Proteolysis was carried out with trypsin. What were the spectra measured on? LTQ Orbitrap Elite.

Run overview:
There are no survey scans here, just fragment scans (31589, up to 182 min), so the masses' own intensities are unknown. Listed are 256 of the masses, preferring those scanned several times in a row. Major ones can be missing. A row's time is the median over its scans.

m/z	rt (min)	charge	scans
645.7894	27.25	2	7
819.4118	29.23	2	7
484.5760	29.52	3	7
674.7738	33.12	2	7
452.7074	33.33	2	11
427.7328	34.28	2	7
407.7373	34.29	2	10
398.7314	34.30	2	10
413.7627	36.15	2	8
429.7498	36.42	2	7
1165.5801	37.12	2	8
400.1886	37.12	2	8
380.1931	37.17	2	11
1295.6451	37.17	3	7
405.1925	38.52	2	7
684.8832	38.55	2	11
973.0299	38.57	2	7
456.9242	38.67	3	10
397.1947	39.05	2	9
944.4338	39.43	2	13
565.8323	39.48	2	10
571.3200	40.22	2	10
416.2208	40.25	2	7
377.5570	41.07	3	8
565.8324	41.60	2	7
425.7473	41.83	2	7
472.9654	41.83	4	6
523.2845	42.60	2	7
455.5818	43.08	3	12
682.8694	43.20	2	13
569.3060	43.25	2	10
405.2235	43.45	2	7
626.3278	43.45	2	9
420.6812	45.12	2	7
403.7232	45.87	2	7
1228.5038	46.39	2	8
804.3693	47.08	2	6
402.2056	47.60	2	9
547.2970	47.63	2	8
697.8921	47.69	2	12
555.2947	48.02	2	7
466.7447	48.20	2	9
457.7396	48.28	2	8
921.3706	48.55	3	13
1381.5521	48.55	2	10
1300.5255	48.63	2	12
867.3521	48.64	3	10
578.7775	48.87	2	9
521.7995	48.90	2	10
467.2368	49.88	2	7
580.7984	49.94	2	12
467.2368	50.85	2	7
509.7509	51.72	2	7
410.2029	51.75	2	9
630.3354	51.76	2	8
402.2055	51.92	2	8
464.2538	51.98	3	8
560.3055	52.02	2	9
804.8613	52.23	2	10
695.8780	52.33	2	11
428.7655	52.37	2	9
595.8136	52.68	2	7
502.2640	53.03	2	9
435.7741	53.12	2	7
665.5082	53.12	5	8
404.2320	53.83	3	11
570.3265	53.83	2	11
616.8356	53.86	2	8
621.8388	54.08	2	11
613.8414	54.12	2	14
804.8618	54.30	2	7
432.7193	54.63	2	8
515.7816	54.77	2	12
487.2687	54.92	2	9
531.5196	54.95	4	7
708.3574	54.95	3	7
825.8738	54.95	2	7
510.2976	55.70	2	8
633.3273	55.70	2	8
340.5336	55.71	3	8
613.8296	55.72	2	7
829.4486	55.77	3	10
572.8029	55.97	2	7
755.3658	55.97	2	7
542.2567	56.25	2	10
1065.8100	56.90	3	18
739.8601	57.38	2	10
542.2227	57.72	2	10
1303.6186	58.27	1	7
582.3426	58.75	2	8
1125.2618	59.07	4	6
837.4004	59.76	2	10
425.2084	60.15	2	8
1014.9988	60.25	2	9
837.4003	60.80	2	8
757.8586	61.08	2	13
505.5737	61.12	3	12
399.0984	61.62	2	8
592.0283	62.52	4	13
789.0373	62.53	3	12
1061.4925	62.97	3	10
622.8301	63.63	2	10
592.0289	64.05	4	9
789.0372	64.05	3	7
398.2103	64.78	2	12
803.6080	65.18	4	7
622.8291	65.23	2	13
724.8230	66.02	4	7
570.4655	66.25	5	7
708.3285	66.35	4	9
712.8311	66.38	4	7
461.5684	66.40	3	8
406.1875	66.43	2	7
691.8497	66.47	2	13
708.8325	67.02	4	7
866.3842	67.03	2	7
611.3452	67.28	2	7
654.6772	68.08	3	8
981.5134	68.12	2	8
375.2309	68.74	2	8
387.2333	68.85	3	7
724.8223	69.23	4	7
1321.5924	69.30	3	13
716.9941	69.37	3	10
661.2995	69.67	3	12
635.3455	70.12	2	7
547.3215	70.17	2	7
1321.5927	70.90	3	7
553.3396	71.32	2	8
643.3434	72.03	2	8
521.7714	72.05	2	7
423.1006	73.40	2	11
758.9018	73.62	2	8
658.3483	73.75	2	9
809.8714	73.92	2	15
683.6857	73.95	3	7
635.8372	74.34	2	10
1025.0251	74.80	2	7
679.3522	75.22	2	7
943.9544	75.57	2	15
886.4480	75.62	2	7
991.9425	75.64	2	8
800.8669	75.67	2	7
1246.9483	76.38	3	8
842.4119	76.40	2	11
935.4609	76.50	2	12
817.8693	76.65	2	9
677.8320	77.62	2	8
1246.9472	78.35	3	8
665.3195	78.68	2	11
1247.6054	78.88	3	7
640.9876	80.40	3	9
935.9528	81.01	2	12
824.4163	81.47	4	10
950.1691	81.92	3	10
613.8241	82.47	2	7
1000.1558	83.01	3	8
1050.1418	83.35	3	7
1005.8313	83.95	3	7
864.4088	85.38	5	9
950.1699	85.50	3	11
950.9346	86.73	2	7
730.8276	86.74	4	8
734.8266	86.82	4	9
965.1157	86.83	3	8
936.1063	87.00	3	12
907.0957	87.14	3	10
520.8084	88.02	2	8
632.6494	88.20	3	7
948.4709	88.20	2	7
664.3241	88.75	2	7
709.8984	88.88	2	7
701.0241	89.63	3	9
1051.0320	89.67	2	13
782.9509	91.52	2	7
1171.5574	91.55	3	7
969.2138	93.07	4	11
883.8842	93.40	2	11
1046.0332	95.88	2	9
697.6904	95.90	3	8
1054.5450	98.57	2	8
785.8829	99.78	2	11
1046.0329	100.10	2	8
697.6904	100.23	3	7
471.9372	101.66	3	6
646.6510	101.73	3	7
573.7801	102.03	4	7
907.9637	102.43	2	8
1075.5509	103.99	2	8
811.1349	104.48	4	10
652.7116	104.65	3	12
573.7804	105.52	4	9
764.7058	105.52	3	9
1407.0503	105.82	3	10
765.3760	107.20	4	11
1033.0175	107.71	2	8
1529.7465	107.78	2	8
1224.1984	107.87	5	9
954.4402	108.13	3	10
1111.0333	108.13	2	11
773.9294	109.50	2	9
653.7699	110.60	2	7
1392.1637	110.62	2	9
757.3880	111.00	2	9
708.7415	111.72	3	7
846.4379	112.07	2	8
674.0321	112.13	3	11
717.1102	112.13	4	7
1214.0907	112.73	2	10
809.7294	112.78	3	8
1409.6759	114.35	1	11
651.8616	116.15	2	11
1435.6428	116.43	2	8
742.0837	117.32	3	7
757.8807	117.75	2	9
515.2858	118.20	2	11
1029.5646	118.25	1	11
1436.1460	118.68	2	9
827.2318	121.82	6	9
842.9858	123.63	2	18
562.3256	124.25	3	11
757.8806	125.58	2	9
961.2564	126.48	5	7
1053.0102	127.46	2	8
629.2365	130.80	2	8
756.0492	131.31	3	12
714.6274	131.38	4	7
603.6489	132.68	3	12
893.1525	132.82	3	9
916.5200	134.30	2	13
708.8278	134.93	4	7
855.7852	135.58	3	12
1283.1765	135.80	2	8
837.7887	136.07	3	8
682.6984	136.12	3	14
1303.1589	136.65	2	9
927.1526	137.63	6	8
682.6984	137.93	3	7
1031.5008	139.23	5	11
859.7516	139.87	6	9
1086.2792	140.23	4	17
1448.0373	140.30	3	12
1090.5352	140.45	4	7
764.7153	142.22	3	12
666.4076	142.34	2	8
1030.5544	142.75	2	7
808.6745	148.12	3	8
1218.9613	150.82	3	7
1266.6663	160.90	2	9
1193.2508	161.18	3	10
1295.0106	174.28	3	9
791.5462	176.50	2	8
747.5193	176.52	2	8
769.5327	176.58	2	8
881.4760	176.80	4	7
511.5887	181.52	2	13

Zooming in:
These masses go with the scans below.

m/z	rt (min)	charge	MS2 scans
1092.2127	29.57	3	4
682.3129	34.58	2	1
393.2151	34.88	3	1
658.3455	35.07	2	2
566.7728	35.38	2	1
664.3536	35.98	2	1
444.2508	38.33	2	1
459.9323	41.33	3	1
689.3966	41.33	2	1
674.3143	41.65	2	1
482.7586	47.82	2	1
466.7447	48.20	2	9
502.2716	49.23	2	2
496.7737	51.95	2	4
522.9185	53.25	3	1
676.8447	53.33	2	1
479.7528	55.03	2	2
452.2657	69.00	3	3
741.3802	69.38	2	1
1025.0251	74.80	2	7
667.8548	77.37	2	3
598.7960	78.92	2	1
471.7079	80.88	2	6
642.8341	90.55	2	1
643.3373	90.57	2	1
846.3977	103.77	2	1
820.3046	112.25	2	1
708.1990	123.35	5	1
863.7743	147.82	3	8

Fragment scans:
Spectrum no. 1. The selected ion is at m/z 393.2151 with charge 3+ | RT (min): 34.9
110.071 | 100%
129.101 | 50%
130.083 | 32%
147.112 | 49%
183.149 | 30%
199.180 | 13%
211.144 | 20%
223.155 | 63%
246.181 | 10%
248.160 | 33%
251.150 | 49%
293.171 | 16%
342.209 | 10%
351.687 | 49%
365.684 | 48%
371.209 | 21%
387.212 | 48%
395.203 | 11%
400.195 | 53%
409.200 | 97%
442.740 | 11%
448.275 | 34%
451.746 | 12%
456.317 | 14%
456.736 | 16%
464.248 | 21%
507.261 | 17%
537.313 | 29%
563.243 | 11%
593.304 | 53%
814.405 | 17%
Peptide: HIINDHSITK
Probability: 0.99
Fragment ions:
147.112  y1 +K
248.160  y2 +T
448.275  y4 +SI
293.171  y5²⁺ +H
814.405  y7 +ND
464.248  y8²⁺ +I
251.150  b2 +HI
593.304  b5 +IND
365.684  b6²⁺ +H
409.200  b7²⁺ +S
129.101  y1-H2O
400.195  b7-H2O²⁺
456.736  b8-H2O²⁺
507.261  b9-H2O²⁺
223.155  a2
387.212  precursor-H2O³⁺
110.071  immonium H

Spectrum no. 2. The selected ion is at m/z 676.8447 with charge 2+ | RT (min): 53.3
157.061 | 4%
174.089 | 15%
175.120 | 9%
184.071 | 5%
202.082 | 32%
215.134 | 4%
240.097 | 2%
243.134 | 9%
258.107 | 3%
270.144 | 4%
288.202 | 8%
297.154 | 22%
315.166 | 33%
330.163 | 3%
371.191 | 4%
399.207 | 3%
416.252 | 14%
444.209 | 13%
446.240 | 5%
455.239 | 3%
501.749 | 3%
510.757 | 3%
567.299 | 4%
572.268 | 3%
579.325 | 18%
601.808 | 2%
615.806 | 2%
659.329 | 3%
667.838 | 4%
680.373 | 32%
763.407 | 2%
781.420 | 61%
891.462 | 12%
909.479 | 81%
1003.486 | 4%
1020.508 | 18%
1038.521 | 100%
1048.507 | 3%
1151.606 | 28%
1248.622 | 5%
Peptide: NSLEQTTYQIR
Probability: 0.99
Fragment ions:
175.120  y1 +R
288.202  y2 +I
579.325  y4 +YQ
680.373  y5 +T
781.420  y6 +T
909.479  y7 +Q
455.239  y7²⁺
1038.521  y8 +E
1151.606  y9 +L
202.082  b2 +NS
315.166  b3 +L
444.209  b4 +E
572.268  b5 +Q
763.407  y6-H2O
891.462  y7-H2O
446.240  y7-H2O²⁺
1020.508  y8-H2O
510.757  y8-H2O²⁺
567.299  y9-H2O²⁺
184.071  b2-H2O
297.154  b3-H2O
174.089  a2
667.838  precursor-H2O²⁺
240.097  int. EQ-H2O
243.134  int. LE
258.107  int. EQ
330.163  int. SLE
371.191  int. LEQ

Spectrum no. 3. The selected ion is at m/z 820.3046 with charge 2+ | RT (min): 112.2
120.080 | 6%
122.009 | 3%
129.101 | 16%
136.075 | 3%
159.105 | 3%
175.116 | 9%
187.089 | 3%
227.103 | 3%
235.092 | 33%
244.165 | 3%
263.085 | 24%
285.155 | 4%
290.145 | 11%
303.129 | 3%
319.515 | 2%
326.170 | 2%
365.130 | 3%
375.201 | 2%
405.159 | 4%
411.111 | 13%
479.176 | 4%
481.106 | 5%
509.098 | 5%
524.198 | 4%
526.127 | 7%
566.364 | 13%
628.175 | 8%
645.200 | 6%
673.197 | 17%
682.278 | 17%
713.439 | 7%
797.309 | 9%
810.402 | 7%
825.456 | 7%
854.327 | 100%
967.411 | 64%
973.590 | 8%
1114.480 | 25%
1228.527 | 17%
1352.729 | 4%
Peptide: C[+45.9877]LC[+45.9877]NFIGDNYDDR
Probability: 0.99
Fragment ions:
175.116  y1 +R
290.145  y2 +D
682.278  y5 +NYD
797.309  y6 +D
854.327  y7 +G
967.411  y8 +I
1114.480  y9 +F
1228.527  y10 +N
263.085  b2 +C[+45.9877]L
526.127  b4 +C[+45.9877]N
673.197  b5 +F
509.098  b4-NH3
122.009  a1
235.092  a2
645.200  a5
375.201  int. NFI
524.198  int. LC[+45.9877]NF
120.080  immonium F
136.075  immonium Y

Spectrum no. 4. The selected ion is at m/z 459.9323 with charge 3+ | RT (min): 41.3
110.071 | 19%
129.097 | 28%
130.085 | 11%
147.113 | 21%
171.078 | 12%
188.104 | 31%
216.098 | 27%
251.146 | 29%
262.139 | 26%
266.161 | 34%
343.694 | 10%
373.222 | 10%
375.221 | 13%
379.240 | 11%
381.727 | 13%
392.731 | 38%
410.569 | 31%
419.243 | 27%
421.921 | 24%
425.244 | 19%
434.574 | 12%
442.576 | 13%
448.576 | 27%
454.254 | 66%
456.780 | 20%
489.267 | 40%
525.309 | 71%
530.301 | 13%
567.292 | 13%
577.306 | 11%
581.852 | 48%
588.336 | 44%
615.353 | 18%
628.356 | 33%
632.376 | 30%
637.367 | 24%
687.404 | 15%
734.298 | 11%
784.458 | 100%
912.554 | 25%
Peptide: NTLHKPVVNIDK
Probability: 0.99
Fragment ions:
147.113  y1 +K
262.139  y2 +D
375.221  y3 +I
489.267  y4 +N
588.336  y5 +V
687.404  y6 +V
784.458  y7 +P
392.731  y7²⁺
912.554  y8 +K
456.780  y8²⁺
525.309  y9²⁺ +H
581.852  y10²⁺ +L
632.376  y11²⁺ +T
421.921  y11³⁺
216.098  b2 +NT
130.085  y1-NH3
577.306  b5-NH3
188.104  a2
454.254  precursor-NH3³⁺
266.161  int. HK
110.071  immonium H

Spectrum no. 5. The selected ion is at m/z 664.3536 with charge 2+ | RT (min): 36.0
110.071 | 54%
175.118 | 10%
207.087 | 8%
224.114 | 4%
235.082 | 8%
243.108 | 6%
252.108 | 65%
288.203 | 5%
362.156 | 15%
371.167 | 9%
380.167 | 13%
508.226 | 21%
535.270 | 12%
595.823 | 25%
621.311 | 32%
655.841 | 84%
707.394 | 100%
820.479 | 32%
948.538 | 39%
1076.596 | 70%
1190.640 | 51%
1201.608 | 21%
Peptide: HNQQLPNAHLR
Probability: 0.99
Fragment ions:
175.118  y1 +R
288.203  y2 +L
707.394  y6
820.479  y7 +L
948.538  y8 +Q
1076.596  y9 +Q
1190.640  y10 +N
595.823  y10²⁺
252.108  b2 +HN
380.167  b3 +Q
508.226  b4 +Q
621.311  b5 +L
235.082  b2-NH3
362.156  b3-H2O
224.114  a2
655.841  precursor-NH3²⁺
243.108  int. NQ
371.167  int. NQQ
110.071  immonium H

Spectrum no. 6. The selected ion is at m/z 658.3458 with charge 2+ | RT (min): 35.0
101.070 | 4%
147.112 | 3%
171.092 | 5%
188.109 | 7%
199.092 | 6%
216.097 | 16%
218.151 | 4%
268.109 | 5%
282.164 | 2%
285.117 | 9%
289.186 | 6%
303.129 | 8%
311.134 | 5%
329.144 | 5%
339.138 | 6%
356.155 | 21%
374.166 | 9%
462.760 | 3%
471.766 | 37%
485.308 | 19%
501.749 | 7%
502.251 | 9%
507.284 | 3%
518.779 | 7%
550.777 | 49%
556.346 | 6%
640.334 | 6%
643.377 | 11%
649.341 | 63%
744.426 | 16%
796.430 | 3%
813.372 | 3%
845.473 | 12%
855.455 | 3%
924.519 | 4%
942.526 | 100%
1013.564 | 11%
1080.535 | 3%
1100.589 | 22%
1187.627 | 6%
Peptide: QSSAPTTSAPVAAK
Probability: 0.99
Fragment ions:
147.112  y1 +K
218.151  y2 +A
289.186  y3 +A
485.308  y5 +PV
556.346  y6 +A
643.377  y7 +S
744.426  y8 +T
845.473  y9 +T
942.526  y10 +P
471.766  y10²⁺
1013.564  y11 +A
507.284  y11²⁺
1100.589  y12 +S
1187.627  y13 +S
216.097  b2 +QS
303.129  b3 +S
374.166  b4 +A
924.519  y10-H2O
462.760  y10-H2O²⁺
285.117  b3-H2O
356.155  b4-H2O
813.372  b9-H2O
1080.535  b12-H2O
101.070  a1
649.341  precursor-H2O²⁺

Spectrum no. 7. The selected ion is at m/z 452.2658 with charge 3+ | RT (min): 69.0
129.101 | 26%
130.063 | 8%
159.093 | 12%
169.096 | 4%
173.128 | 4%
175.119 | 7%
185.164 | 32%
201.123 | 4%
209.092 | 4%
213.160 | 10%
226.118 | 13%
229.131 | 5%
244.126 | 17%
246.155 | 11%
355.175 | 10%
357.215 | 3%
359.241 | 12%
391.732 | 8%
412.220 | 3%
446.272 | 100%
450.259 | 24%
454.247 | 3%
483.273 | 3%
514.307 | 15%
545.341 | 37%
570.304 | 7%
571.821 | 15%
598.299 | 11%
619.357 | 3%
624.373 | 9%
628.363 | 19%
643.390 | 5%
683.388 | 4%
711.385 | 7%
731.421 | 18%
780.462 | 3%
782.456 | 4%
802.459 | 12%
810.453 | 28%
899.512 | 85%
Peptide: VLDKPAWVSIAR
Probability: 0.99
Fragment ions:
175.119  y1 +R
246.155  y2 +A
359.241  y3 +I
446.272  y4 +S
545.341  y5 +V
731.421  y6 +W
802.459  y7 +A
899.512  y8 +P
450.259  y8²⁺
514.307  y9²⁺ +K
571.821  y10²⁺ +D
628.363  y11²⁺ +L
213.160  b2 +VL
624.373  b6
810.453  b7 +W
229.131  y2-NH3
619.357  y11-H2O²⁺
185.164  a2
782.456  a7
169.096  int. PA
173.128  int. SI-CO
201.123  int. SI
355.175  int. PAW
357.215  int. LDK
412.220  int. DKPA
454.247  int. PAWV
483.273  int. KPAW
159.093  immonium W

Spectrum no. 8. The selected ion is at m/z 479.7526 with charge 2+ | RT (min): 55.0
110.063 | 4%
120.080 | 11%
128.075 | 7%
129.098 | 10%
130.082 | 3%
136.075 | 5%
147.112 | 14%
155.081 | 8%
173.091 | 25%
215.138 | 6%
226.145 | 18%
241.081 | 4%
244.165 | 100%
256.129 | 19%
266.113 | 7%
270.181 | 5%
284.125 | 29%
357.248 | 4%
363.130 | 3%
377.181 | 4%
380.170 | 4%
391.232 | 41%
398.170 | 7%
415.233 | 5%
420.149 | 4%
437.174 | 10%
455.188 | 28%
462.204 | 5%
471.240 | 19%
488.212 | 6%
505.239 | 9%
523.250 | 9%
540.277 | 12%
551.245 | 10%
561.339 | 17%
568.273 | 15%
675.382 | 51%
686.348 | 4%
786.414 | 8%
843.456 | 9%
Peptide: [+26.0157]-EQNGIFPK
Probability: 0.90
Fragment ions:
147.112  y1 +K
244.165  y2 +P
391.232  y3 +F
561.339  y5 +GI
675.382  y6 +N
284.125  b2 +[+26.0157]-EQ
398.170  b3 +N
455.188  b4 +G
568.273  b5 +I
786.414  y7-NH3
266.113  b2-H2O
437.174  b4-H2O
551.245  b5-NH3
256.129  a2
540.277  a5
471.240  precursor-NH3²⁺
415.233  int. GIFP
120.080  immonium F

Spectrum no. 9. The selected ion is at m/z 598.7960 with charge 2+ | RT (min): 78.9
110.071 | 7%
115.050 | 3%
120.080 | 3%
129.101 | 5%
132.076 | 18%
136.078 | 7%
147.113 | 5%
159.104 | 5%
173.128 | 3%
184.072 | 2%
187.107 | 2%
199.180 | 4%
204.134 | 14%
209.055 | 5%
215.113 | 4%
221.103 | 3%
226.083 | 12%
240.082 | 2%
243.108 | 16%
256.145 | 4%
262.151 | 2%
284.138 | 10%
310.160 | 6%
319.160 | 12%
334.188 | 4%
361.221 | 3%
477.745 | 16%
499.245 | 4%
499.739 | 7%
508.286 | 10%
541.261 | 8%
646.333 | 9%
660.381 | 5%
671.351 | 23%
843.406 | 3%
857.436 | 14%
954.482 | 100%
Peptide: NQPWYFVSR
Probability: 0.99
Fragment ions:
262.151  y2 +SR
361.221  y3 +V
508.286  y4 +F
671.351  y5 +Y
857.436  y6 +W
954.482  y7 +P
477.745  y7²⁺
243.108  b2 +NQ
226.083  b2-NH3
215.113  a2
187.107  int. VS
256.145  int. PW-CO
284.138  int. PW
120.080  immonium F
136.078  immonium Y

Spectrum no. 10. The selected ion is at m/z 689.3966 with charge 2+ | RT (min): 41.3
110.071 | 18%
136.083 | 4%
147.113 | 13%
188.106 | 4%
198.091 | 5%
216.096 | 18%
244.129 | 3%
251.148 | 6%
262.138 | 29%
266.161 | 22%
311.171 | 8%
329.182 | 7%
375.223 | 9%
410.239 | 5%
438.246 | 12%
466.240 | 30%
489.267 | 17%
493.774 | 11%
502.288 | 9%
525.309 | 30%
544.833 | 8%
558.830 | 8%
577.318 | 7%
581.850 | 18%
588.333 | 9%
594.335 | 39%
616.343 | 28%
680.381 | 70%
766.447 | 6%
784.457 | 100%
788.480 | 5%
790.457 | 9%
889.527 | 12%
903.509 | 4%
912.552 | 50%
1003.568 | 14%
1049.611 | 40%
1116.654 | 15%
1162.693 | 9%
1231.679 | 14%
The same neutral mass as scan 4, at another charge and at about the same time. Recurring here: that scan's y2, y3, y4, y5, y7, y8, y9²⁺ and y10²⁺.
Peptide: NTLHKPVVNIDK
Probability: 0.99
Fragment ions:
147.113  y1 +K
262.138  y2 +D
375.223  y3 +I
489.267  y4 +N
588.333  y5 +V
784.457  y7 +PV
912.552  y8 +K
1049.611  y9 +H
525.309  y9²⁺
1162.693  y10 +L
581.850  y10²⁺
216.096  b2 +NT
329.182  b3 +L
466.240  b4 +H
594.335  b5 +K
790.457  b7 +PV
889.527  b8 +V
1003.568  b9 +N
502.288  b9²⁺
1116.654  b10 +I
558.830  b10²⁺
1231.679  b11 +D
616.343  b11²⁺
244.129  y2-H2O
766.447  y7-H2O
311.171  b3-H2O
493.774  b9-NH3²⁺
438.246  a4
251.148  int. LH
266.161  int. HK
410.239  int. PVVN
110.071  immonium H

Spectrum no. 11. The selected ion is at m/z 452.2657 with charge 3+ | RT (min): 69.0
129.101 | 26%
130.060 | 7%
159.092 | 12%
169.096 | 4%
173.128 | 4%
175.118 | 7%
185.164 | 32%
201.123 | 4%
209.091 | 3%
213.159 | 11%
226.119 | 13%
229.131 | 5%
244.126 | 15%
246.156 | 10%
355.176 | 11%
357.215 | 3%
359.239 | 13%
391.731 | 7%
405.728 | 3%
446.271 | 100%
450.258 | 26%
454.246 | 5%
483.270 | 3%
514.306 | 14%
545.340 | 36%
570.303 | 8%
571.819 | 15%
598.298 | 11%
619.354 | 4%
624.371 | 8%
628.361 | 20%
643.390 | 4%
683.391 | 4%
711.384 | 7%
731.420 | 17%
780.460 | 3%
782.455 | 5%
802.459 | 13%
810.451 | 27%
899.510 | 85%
The same precursor as scan 7 and at about the same time. Shared peaks include that scan's y5, y6, y7, y8, y8²⁺, y9²⁺, y10²⁺ and y11²⁺.
Peptide: VLDKPAWVSIAR
Probability: 0.99
Fragment ions:
175.118  y1 +R
246.156  y2 +A
359.239  y3 +I
446.271  y4 +S
545.340  y5 +V
731.420  y6 +W
802.459  y7 +A
899.510  y8 +P
450.258  y8²⁺
514.306  y9²⁺ +K
571.819  y10²⁺ +D
628.361  y11²⁺ +L
213.159  b2 +VL
624.371  b6
810.451  b7 +W
405.728  b7²⁺
229.131  y2-NH3
619.354  y11-H2O²⁺
185.164  a2
782.455  a7
169.096  int. PA
173.128  int. SI-CO
201.123  int. SI
355.176  int. PAW
357.215  int. LDK
454.246  int. PAWV
483.270  int. KPAW
159.092  immonium W

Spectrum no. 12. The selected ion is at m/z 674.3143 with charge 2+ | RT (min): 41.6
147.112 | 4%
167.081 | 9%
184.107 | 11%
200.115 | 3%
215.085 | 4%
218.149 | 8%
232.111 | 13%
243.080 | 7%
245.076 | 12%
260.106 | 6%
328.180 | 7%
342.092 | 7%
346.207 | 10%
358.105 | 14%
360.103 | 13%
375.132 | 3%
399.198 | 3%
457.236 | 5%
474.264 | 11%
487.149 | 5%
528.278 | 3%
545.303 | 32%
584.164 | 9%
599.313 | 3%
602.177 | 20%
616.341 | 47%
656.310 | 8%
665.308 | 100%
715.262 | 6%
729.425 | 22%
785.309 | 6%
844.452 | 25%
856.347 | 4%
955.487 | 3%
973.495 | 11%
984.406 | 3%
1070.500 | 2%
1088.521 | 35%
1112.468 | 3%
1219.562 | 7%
Peptide: QMDEDLAAQQAK
Probability: 0.99
Fragment ions:
147.112  y1 +K
218.149  y2 +A
346.207  y3 +Q
474.264  y4 +Q
545.303  y5 +A
616.341  y6 +A
729.425  y7 +L
844.452  y8 +D
973.495  y9 +E
1088.521  y10 +D
1219.562  y11 +M
260.106  b2 +QM
375.132  b3 +D
457.236  y4-NH3
528.278  y5-NH3
599.313  y6-NH3
955.487  y9-H2O
1070.500  y10-H2O
243.080  b2-NH3
358.105  b3-NH3
487.149  b4-NH3
602.177  b5-NH3
715.262  b6-NH3
785.309  b7-H2O
856.347  b8-H2O
984.406  b9-H2O
1112.468  b10-H2O
232.111  a2
665.308  precursor-H2O²⁺
245.076  int. DE
342.092  int. DED-H2O
360.103  int. DED
399.198  int. AAQQ

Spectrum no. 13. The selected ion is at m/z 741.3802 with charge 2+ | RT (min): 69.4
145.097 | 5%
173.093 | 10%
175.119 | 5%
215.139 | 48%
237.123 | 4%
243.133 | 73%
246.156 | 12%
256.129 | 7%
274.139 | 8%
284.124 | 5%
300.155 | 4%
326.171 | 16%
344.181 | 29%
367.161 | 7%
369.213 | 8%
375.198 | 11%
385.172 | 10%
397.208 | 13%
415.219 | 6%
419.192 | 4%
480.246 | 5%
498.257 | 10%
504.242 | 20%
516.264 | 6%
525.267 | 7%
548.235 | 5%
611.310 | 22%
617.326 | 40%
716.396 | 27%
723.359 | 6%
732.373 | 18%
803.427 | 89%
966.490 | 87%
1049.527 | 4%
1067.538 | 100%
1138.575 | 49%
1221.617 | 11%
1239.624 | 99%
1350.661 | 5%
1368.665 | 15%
Peptide: IETATYSVLEE[+14.0157]GR
Probability: 0.80
Next best: IETATYSVLEEGR[+14.0157], probability 0.05
Fragment ions, assuming the first:
175.119  y1 +R
375.198  y3 +E[+14.0157]G
504.242  y4 +E
617.326  y5 +L
716.396  y6 +V
803.427  y7 +S
966.490  y8 +Y
1067.538  y9 +T
1138.575  y10 +A
1239.624  y11 +T
1368.665  y12 +E
243.133  b2 +IE
344.181  b3 +T
415.219  b4 +A
516.264  b5 +T
1049.527  y9-H2O
525.267  y9-H2O²⁺
1221.617  y11-H2O
611.310  y11-H2O²⁺
1350.661  y12-H2O
326.171  b3-H2O
397.208  b4-H2O
498.257  b5-H2O
215.139  a2
732.373  precursor-H2O²⁺
145.097  int. TA-CO
173.093  int. TA
256.129  int. TAT-H2O
274.139  int. TAT

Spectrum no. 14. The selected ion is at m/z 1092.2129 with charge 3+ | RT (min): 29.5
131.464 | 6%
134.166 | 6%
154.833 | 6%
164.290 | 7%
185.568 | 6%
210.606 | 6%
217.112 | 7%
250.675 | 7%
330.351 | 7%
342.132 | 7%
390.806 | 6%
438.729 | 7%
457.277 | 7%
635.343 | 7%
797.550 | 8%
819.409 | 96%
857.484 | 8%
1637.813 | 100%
Peptide: QTQFLFTVIDNQTTGTNYENMKFGHVIK
Probability: 0.60
Fragment ions:
819.409  y14²⁺
1637.813  b14

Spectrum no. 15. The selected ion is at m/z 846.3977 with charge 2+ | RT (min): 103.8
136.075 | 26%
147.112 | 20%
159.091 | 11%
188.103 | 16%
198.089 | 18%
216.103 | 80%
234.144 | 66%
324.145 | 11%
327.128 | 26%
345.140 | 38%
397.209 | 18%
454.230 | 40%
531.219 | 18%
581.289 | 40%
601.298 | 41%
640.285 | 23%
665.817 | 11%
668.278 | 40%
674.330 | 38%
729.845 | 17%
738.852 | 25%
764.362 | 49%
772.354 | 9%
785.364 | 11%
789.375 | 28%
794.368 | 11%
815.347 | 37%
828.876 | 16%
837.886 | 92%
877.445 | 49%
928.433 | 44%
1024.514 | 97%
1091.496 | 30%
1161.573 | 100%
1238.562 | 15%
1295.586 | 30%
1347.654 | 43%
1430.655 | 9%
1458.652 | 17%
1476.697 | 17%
Peptide: NTEWHFLYFGYSK
Probability: 0.50
Next best: NTEWHFIYFGYSK, probability 0.50
Fragment ions, assuming the first:
147.112  y1 +K
234.144  y2 +S
397.209  y3 +Y
454.230  y4 +G
601.298  y5 +F
764.362  y6 +Y
877.445  y7 +L
1024.514  y8 +F
1161.573  y9 +H
581.289  y9²⁺
1347.654  y10 +W
674.330  y10²⁺
1476.697  y11 +E
738.852  y11²⁺
789.375  y12²⁺ +T
345.140  b3 +NTE
531.219  b4 +W
668.278  b5 +H
815.347  b6 +F
928.433  b7 +L
1091.496  b8 +Y
1238.562  b9 +F
1295.586  b10 +G
1458.652  b11 +Y
665.817  y10-NH3²⁺
729.845  y11-H2O²⁺
198.089  b2-H2O
327.128  b3-H2O
188.103  a2
640.285  a5
1430.655  a11
837.886  precursor-NH3²⁺
324.145  int. WH
136.075  immonium Y
159.091  immonium W

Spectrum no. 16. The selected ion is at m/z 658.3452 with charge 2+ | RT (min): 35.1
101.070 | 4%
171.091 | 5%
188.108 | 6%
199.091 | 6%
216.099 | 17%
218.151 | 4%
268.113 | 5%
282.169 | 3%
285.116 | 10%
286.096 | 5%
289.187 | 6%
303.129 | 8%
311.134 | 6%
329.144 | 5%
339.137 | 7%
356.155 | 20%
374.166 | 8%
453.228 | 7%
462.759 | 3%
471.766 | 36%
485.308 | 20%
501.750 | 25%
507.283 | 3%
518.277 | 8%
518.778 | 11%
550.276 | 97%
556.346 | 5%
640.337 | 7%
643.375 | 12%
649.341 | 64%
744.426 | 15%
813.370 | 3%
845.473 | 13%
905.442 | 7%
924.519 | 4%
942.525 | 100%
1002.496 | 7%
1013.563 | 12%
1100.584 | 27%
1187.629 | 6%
The same precursor as scan 6 and at about the same time. The peaks in common include scan 6's y8, y9, y10, y10²⁺, y11, y11²⁺, y12 and y13.
Peptide: QSSAPTTSAPVAAK
Probability: 0.99
Fragment ions:
218.151  y2 +AK
289.187  y3 +A
485.308  y5 +PV
556.346  y6 +A
643.375  y7 +S
744.426  y8 +T
845.473  y9 +T
942.525  y10 +P
471.766  y10²⁺
1013.563  y11 +A
507.283  y11²⁺
1100.584  y12 +S
1187.629  y13 +S
216.099  b2 +QS
303.129  b3 +S
374.166  b4 +A
924.519  y10-H2O
462.759  y10-H2O²⁺
285.116  b3-H2O
356.155  b4-H2O
813.370  b9-H2O
101.070  a1
649.341  precursor-H2O²⁺

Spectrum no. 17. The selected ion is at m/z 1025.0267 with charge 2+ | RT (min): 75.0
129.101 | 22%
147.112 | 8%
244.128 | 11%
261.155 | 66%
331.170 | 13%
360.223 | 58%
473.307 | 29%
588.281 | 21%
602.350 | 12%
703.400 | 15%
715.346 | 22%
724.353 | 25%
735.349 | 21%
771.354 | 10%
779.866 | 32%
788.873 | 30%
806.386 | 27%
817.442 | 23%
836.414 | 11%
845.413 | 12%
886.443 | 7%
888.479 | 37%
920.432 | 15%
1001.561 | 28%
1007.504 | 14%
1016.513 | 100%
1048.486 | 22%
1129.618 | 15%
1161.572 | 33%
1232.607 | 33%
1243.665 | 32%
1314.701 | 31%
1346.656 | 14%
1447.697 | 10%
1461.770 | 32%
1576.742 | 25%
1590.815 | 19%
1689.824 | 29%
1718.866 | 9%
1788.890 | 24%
Peptide: KMAQEFANQLANTEIVNK
Probability: 0.99
Fragment ions:
147.112  y1 +K
261.155  y2 +N
360.223  y3 +V
473.307  y4 +I
602.350  y5 +E
703.400  y6 +T
817.442  y7 +N
888.479  y8 +A
1001.561  y9 +L
1129.618  y10 +Q
1243.665  y11 +N
1314.701  y12 +A
1461.770  y13 +F
1590.815  y14 +E
1718.866  y15 +Q
588.281  b5
735.349  b6 +F
806.386  b7 +A
920.432  b8 +N
1048.486  b9 +Q
1161.572  b10 +L
1232.607  b11 +A
1346.656  b12 +N
1447.697  b13 +T
724.353  b13²⁺
1576.742  b14 +E
788.873  b14²⁺
1689.824  b15 +I
845.413  b15²⁺
1788.890  b16 +V
129.101  y1-H2O
244.128  y2-NH3
715.346  b13-H2O²⁺
779.866  b14-H2O²⁺
836.414  b15-H2O²⁺
886.443  b16-NH3²⁺
1016.513  precursor-NH3²⁺

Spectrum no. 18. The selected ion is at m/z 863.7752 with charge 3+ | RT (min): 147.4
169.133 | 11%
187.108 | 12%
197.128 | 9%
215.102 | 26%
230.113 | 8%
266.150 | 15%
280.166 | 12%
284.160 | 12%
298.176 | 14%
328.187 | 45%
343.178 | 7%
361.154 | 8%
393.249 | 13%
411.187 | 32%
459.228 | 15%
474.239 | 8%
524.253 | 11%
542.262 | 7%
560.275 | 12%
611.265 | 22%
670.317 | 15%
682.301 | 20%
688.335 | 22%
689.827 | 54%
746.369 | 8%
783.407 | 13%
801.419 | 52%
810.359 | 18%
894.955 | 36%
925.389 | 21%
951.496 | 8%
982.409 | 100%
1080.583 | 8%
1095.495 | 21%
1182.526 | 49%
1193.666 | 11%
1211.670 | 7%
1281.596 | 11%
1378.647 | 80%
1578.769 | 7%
Peptide: unknown

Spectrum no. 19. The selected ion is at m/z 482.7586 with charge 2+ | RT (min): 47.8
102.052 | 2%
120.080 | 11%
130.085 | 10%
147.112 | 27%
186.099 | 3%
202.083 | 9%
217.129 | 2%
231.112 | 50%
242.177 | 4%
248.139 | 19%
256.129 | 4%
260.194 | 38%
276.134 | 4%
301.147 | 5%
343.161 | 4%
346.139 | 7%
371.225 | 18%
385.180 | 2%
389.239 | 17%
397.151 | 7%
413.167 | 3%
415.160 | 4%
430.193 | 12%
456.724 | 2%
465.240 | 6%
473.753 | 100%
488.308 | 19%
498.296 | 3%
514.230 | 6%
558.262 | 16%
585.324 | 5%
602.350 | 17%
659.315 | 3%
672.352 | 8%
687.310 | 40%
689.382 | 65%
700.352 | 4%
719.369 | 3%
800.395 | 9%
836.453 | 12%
Peptide: QFSNVEIK
Probability: 0.99
Fragment ions:
147.112  y1 +K
260.194  y2 +I
389.239  y3 +E
488.308  y4 +V
602.350  y5 +N
689.382  y6 +S
836.453  y7 +F
276.134  b2 +QF
130.085  y1-NH3
371.225  y3-H2O
585.324  y5-NH3
672.352  y6-NH3
346.139  b3-NH3
558.262  b5-H2O
687.310  b6-H2O
800.395  b7-H2O
248.139  a2
473.753  precursor-H2O²⁺
202.083  int. SN
343.161  int. NVE
430.193  int. SNVE
120.080  immonium F

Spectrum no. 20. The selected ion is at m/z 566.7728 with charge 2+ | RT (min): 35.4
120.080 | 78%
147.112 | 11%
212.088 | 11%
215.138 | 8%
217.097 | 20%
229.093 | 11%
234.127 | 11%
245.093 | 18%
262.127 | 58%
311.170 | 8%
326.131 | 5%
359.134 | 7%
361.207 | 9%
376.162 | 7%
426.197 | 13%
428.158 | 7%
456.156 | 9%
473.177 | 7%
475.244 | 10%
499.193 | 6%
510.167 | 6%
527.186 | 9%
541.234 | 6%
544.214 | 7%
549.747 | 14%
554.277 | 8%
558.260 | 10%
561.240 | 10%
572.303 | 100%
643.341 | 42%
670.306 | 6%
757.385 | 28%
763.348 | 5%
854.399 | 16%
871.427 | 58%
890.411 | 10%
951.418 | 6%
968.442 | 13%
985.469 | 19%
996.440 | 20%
Peptide: FNNNAPNVDK
Probability: 0.99
Fragment ions:
147.112  y1 +K
361.207  y3 +VD
572.303  y5 +PN
643.341  y6 +A
757.385  y7 +N
871.427  y8 +N
985.469  y9 +N
376.162  b3 +FNN
561.240  b5 +NA
854.399  y8-NH3
968.442  y9-NH3
245.093  b2-NH3
359.134  b3-NH3
473.177  b4-NH3
544.214  b5-NH3
234.127  a2
558.260  precursor-NH3²⁺
229.093  int. NN
311.170  int. PNV
426.197  int. PNVD
120.080  immonium F

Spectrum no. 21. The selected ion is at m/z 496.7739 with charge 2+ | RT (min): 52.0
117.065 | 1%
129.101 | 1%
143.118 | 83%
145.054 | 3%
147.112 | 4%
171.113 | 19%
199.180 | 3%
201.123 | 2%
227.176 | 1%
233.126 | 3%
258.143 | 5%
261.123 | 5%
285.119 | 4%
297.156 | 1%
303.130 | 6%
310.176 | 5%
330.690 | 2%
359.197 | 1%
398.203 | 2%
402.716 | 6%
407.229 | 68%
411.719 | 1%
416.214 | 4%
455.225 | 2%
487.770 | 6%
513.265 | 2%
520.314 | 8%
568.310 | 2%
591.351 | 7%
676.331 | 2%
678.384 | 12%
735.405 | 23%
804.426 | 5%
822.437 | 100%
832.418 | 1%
Peptide: GISGSALPYK
Probability: 0.99
Fragment ions:
147.112  y1 +K
310.176  y2 +Y
407.229  y3 +P
520.314  y4 +L
591.351  y5 +A
678.384  y6 +S
735.405  y7 +G
822.437  y8 +S
411.719  y8²⁺
171.113  b2 +GI
258.143  b3 +S
129.101  y1-H2O
330.690  y6-H2O²⁺
359.197  y7-H2O²⁺
804.426  y8-H2O
402.716  y8-H2O²⁺
297.156  b4-H2O
455.225  b6-H2O
568.310  b7-H2O
143.118  a2
487.770  precursor-H2O²⁺
201.123  int. IS
233.126  int. PY-CO
261.123  int. PY
303.130  int. SGSA

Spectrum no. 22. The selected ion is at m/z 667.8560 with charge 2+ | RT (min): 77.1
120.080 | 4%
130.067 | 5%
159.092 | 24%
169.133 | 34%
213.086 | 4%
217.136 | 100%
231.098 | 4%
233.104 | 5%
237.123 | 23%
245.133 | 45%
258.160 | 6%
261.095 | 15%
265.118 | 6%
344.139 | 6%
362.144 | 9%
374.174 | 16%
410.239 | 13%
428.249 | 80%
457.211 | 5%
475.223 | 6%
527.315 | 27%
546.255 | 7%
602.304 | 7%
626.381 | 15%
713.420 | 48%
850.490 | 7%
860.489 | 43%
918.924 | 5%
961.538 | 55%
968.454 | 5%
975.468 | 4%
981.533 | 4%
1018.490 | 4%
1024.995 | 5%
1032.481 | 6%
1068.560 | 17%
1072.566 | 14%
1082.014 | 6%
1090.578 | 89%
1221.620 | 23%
Peptide: IMETFSVVPSPK
Probability: 0.99
Fragment ions:
428.249  y4
527.315  y5 +V
626.381  y6 +V
713.420  y7 +S
860.489  y8 +F
961.538  y9 +T
1090.578  y10 +E
1221.620  y11 +M
245.133  b2 +IM
374.174  b3 +E
475.223  b4 +T
410.239  y4-H2O
1072.566  y10-H2O
602.304  y11-H2O²⁺
457.211  b4-H2O
217.136  a2
213.086  int. ET-H2O
231.098  int. ET
120.080  immonium F

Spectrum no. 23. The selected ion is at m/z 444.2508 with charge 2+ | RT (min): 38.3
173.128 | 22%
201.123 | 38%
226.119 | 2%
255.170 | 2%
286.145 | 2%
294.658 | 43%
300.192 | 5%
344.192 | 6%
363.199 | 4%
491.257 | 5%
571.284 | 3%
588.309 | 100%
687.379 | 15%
Peptide: SLVPQTSR
Probability: 0.99
Fragment ions:
363.199  y3 +TSR
491.257  y4 +Q
588.309  y5 +P
294.658  y5²⁺
687.379  y6 +V
344.192  y6²⁺
201.123  b2 +SL
300.192  b3 +V
571.284  y5-NH3
286.145  y5-NH3²⁺
173.128  a2
226.119  int. PQ

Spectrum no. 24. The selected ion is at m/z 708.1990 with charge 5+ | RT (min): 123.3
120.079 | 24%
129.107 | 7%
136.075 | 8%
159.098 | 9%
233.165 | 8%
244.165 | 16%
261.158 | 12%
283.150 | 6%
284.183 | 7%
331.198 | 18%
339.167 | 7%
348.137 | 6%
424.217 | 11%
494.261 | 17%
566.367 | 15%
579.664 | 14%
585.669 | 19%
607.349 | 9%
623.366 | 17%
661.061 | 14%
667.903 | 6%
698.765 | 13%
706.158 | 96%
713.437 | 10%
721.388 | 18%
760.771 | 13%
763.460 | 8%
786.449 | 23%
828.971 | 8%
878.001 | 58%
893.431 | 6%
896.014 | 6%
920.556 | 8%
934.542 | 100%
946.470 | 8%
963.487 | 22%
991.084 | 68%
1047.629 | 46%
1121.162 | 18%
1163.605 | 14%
Peptide: VSEALKKFRPQLQTQLILFMSLNQNIYSPK isolated at M+2
Probability: 0.90
Fragment ions:
244.165  y2 +PK
331.198  y3 +S
494.261  y4 +Y
607.349  y5 +I
721.388  y6 +N
963.487  y8 +NQ
1163.605  y10 +SL
878.001  b15²⁺
585.669  b15³⁺
934.542  b16²⁺ +L
623.366  b16³⁺
991.084  b17²⁺ +I
661.061  b17³⁺
1047.629  b18²⁺ +L
1121.162  b19²⁺ +F
946.470  y8-NH3
233.165  int. LF-CO
261.158  int. LF
120.079  immonium F
136.075  immonium Y

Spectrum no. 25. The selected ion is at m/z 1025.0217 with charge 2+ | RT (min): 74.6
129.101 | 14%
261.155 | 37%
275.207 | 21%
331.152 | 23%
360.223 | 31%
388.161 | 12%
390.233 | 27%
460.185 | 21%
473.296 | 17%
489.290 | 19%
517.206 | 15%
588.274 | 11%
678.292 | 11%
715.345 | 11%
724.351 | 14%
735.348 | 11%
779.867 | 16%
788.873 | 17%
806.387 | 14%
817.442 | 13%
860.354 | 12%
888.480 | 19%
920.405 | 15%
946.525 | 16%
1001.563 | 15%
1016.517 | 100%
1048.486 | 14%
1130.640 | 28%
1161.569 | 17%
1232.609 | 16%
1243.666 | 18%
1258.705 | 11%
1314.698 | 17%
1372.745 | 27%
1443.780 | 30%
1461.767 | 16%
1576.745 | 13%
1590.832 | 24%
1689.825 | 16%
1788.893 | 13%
The same precursor as scan 17 and at about the same time. Recurring here: that scan's y2, y3, y7, y8, y9, y11, y12 and y13.
Peptide: KMAQEFANQLANTEIVNK
Probability: 0.99
Fragment ions:
261.155  y2 +NK
360.223  y3 +V
817.442  y7
888.480  y8 +A
1001.563  y9 +L
1243.666  y11 +NQ
1314.698  y12 +A
1461.767  y13 +F
588.274  b5
735.348  b6 +F
806.387  b7 +A
1048.486  b9 +NQ
1161.569  b10 +L
1232.609  b11 +A
724.351  b13²⁺ +NT
1576.745  b14 +E
788.873  b14²⁺
1689.825  b15 +I
1788.893  b16 +V
129.101  y1-H2O
715.345  b13-H2O²⁺
779.867  b14-H2O²⁺
1016.517  precursor-NH3²⁺
460.185  int. MAQE

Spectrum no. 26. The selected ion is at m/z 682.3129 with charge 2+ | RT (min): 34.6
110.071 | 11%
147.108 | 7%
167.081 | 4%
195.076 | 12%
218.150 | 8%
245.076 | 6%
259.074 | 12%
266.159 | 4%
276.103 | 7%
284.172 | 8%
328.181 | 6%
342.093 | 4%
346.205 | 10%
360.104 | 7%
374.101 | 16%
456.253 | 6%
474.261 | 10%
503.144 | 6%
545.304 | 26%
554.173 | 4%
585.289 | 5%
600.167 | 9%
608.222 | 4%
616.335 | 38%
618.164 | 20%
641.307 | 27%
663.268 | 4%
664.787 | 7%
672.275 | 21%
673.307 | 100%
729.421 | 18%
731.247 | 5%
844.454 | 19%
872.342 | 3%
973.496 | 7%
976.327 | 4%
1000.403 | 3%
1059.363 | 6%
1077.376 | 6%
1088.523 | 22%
Relative to scan 12, this peptide measures about 16.00 Da heavier. The peaks in common include scan 12's y3, y4, y5, y6, y7, y8, y9 and y10. Moved by the same mass: scan 12's b2 to 276.103.
Peptide: QM[+15.9949]DEDLAAQQAK
Probability: 0.99
Fragment ions:
218.150  y2 +AK
346.205  y3 +Q
474.261  y4 +Q
545.304  y5 +A
616.335  y6 +A
729.421  y7 +L
844.454  y8 +D
973.496  y9 +E
1088.523  y10 +D
276.103  b2 +QM[+15.9949]
456.253  y4-H2O
259.074  b2-NH3
374.101  b3-NH3
503.144  b4-NH3
618.164  b5-NH3
731.247  b6-NH3
872.342  b8-H2O
1000.403  b9-H2O
673.307  precursor-H2O²⁺
245.076  int. DE
342.093  int. DED-H2O
360.104  int. DED

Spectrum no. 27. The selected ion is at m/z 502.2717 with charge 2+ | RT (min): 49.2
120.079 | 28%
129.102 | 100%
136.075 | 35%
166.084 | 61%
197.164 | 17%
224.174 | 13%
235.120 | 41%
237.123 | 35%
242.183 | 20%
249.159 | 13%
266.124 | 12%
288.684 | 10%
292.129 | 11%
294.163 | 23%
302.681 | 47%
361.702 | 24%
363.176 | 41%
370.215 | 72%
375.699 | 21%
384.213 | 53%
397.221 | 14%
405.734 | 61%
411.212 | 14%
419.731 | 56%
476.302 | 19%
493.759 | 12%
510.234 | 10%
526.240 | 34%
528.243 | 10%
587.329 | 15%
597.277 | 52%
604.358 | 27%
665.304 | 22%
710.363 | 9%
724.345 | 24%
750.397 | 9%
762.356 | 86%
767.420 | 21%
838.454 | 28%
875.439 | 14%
Peptide: KLPHQYAF
Probability: 0.99
Fragment ions:
166.084  y1 +F
237.123  y2 +A
528.243  y4 +QY
665.304  y5 +H
762.356  y6 +P
875.439  y7 +L
242.183  b2 +KL
476.302  b4 +PH
604.358  b5 +Q
302.681  b5²⁺
767.420  b6 +Y
384.213  b6²⁺
838.454  b7 +A
419.731  b7²⁺
510.234  y4-H2O
224.174  b2-H2O
587.329  b5-NH3
750.397  b6-NH3
375.699  b6-NH3²⁺
493.759  precursor-NH3²⁺
235.120  int. PH
266.124  int. HQ
292.129  int. QY
363.176  int. PHQ
526.240  int. PHQY
597.277  int. PHQYA
120.079  immonium F
136.075  immonium Y

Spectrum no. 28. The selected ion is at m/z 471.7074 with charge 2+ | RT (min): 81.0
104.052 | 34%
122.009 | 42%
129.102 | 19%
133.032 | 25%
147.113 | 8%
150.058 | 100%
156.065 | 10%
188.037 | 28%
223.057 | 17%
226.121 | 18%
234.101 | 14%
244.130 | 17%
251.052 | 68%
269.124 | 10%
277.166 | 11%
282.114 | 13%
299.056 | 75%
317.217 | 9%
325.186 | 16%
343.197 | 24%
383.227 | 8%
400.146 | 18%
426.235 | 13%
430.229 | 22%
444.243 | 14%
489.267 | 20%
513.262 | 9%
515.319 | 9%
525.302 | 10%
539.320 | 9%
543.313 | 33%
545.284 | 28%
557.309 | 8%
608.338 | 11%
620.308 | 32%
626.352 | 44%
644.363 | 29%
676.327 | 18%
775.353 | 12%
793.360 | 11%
Peptide: DKVSLTC[+45.9877]M
Probability: 0.99
Fragment ions:
150.058  y1 +M
299.056  y2 +C[+45.9877]
244.130  b2 +DK
343.197  b3 +V
430.229  b4 +S
543.313  b5 +L
644.363  b6 +T
793.360  b7 +C[+45.9877]
226.121  b2-H2O
325.186  b3-H2O
525.302  b5-H2O
626.352  b6-H2O
775.353  b7-H2O
515.319  a5
223.057  int. TC[+45.9877]-CO
251.052  int. TC[+45.9877]
104.052  immonium M

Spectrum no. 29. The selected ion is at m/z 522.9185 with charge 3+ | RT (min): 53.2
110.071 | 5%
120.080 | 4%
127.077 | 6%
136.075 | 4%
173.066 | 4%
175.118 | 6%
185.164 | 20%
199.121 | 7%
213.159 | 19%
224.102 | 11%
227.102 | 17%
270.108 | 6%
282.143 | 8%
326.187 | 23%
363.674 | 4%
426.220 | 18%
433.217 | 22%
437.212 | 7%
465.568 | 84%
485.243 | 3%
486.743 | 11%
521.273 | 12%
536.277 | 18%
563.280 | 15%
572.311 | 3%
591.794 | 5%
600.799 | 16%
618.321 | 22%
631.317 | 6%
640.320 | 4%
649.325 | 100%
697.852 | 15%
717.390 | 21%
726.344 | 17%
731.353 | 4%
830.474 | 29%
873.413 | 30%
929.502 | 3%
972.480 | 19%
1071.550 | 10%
Peptide: DGPPEVVFYHGGHR
Probability: 0.99
Fragment ions:
175.118  y1 +R
426.220  y4 +GGH
563.280  y5 +H
282.143  y5²⁺
726.344  y6 +Y
363.674  y6²⁺
873.413  y7 +F
437.212  y7²⁺
972.480  y8 +V
486.743  y8²⁺
1071.550  y9 +V
536.277  y9²⁺
600.799  y10²⁺ +E
649.325  y11²⁺ +P
433.217  y11³⁺
697.852  y12²⁺ +P
465.568  y12³⁺
270.108  b3 +DGP
591.794  y10-H2O²⁺
640.320  y11-H2O²⁺
227.102  int. PE
572.311  int. PEVVF
110.071  immonium H
120.080  immonium F
136.075  immonium Y

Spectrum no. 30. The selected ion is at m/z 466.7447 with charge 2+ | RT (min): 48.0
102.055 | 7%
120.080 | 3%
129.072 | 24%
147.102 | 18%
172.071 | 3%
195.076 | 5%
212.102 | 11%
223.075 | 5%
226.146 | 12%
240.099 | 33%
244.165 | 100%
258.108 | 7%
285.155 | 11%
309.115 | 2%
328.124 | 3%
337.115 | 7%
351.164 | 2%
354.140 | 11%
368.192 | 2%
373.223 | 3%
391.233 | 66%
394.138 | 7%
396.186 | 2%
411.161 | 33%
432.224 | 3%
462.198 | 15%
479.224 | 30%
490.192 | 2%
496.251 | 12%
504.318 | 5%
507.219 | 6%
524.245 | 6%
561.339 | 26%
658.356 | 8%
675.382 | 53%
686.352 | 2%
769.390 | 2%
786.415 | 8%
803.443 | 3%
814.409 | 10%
Against scan 8, the neutral mass is about 26.02 Da lighter. Shared peaks include scan 8's y2, y3, y5 and y6. Moved by the same mass: that scan's b2 to 258.108.
Peptide: EQNGIFPK
Probability: 0.99
Fragment ions:
244.165  y2 +PK
391.233  y3 +F
504.318  y4 +I
561.339  y5 +G
675.382  y6 +N
803.443  y7 +Q
258.108  b2 +EQ
373.223  y3-H2O
658.356  y6-NH3
786.415  y7-NH3
240.099  b2-H2O
354.140  b3-H2O
411.161  b4-H2O
524.245  b5-H2O
102.055  a1
172.071  int. NG
285.155  int. NGI
432.224  int. NGIF
120.080  immonium F

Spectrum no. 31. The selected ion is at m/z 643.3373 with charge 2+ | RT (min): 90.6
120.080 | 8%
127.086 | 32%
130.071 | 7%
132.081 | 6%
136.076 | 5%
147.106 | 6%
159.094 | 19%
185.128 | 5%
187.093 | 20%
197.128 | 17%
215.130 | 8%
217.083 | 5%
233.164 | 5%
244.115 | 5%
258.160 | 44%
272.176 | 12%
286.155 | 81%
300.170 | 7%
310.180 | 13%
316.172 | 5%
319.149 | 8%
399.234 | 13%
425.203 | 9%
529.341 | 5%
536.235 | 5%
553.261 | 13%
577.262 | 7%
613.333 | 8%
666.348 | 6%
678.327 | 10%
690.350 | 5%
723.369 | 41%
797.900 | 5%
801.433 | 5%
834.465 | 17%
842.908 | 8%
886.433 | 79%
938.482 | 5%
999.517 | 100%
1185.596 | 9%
Peptide: VWLYGIQDYK isolated at M+1
Probability: 0.99
Fragment ions:
310.180  y2 +YK
425.203  y3 +D
553.261  y4 +Q
666.348  y5 +I
723.369  y6 +G
886.433  y7 +Y
999.517  y8 +L
1185.596  y9 +W
286.155  b2 +VW
536.235  y4-NH3
258.160  a2
272.176  int. WL-CO
300.170  int. WL
136.076  immonium Y
159.094  immonium W

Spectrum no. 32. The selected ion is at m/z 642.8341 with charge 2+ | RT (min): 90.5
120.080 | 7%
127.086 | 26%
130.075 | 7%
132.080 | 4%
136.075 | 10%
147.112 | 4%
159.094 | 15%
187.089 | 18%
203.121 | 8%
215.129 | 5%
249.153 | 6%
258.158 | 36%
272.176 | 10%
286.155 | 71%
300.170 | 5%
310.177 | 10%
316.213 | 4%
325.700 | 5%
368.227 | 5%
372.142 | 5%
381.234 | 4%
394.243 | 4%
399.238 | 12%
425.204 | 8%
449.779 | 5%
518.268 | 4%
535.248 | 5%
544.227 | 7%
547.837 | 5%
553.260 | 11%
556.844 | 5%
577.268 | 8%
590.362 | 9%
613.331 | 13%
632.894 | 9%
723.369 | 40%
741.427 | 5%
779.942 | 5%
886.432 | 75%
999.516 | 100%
Peptide: VWLYGIQDYK
Probability: 0.99
Fragment ions:
147.112  y1 +K
310.177  y2 +Y
425.204  y3 +D
553.260  y4 +Q
723.369  y6 +GI
886.432  y7 +Y
999.516  y8 +L
286.155  b2 +VW
399.238  b3 +L
535.248  y4-H2O
381.234  b3-H2O
258.158  a2
272.176  int. WL-CO
300.170  int. WL
136.075  immonium Y
159.094  immonium W

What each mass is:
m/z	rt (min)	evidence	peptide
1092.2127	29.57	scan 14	QTQFLFTVIDNQTTGTNYENMKFGHVIK (uncertain)
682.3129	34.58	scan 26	QM[+15.9949]DEDLAAQQAK
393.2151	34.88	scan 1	HIINDHSITK
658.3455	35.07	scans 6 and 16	QSSAPTTSAPVAAK
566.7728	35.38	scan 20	FNNNAPNVDK
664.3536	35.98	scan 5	HNQQLPNAHLR
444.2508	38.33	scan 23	SLVPQTSR
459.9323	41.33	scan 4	NTLHKPVVNIDK
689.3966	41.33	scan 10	NTLHKPVVNIDK
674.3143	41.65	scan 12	QMDEDLAAQQAK
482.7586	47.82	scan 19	QFSNVEIK
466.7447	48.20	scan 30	EQNGIFPK
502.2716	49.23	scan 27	KLPHQYAF
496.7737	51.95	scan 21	GISGSALPYK
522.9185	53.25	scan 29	DGPPEVVFYHGGHR
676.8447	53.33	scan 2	NSLEQTTYQIR
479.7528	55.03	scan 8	[+26.0157]-EQNGIFPK
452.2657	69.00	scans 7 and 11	VLDKPAWVSIAR
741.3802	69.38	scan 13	IETATYSVLEE[+14.0157]GR (site uncertain)
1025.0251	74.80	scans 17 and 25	KMAQEFANQLANTEIVNK
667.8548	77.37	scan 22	IMETFSVVPSPK
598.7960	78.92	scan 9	NQPWYFVSR
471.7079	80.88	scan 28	DKVSLTC[+45.9877]M
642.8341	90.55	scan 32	VWLYGIQDYK
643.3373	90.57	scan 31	VWLYGIQDYK isolated at M+1
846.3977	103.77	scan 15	NTEWHFLYFGYSK (I or L uncertain)
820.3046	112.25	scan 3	C[+45.9877]LC[+45.9877]NFIGDNYDDR
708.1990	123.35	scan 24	VSEALKKFRPQLQTQLILFMSLNQNIYSPK isolated at M+2
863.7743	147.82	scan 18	unassigned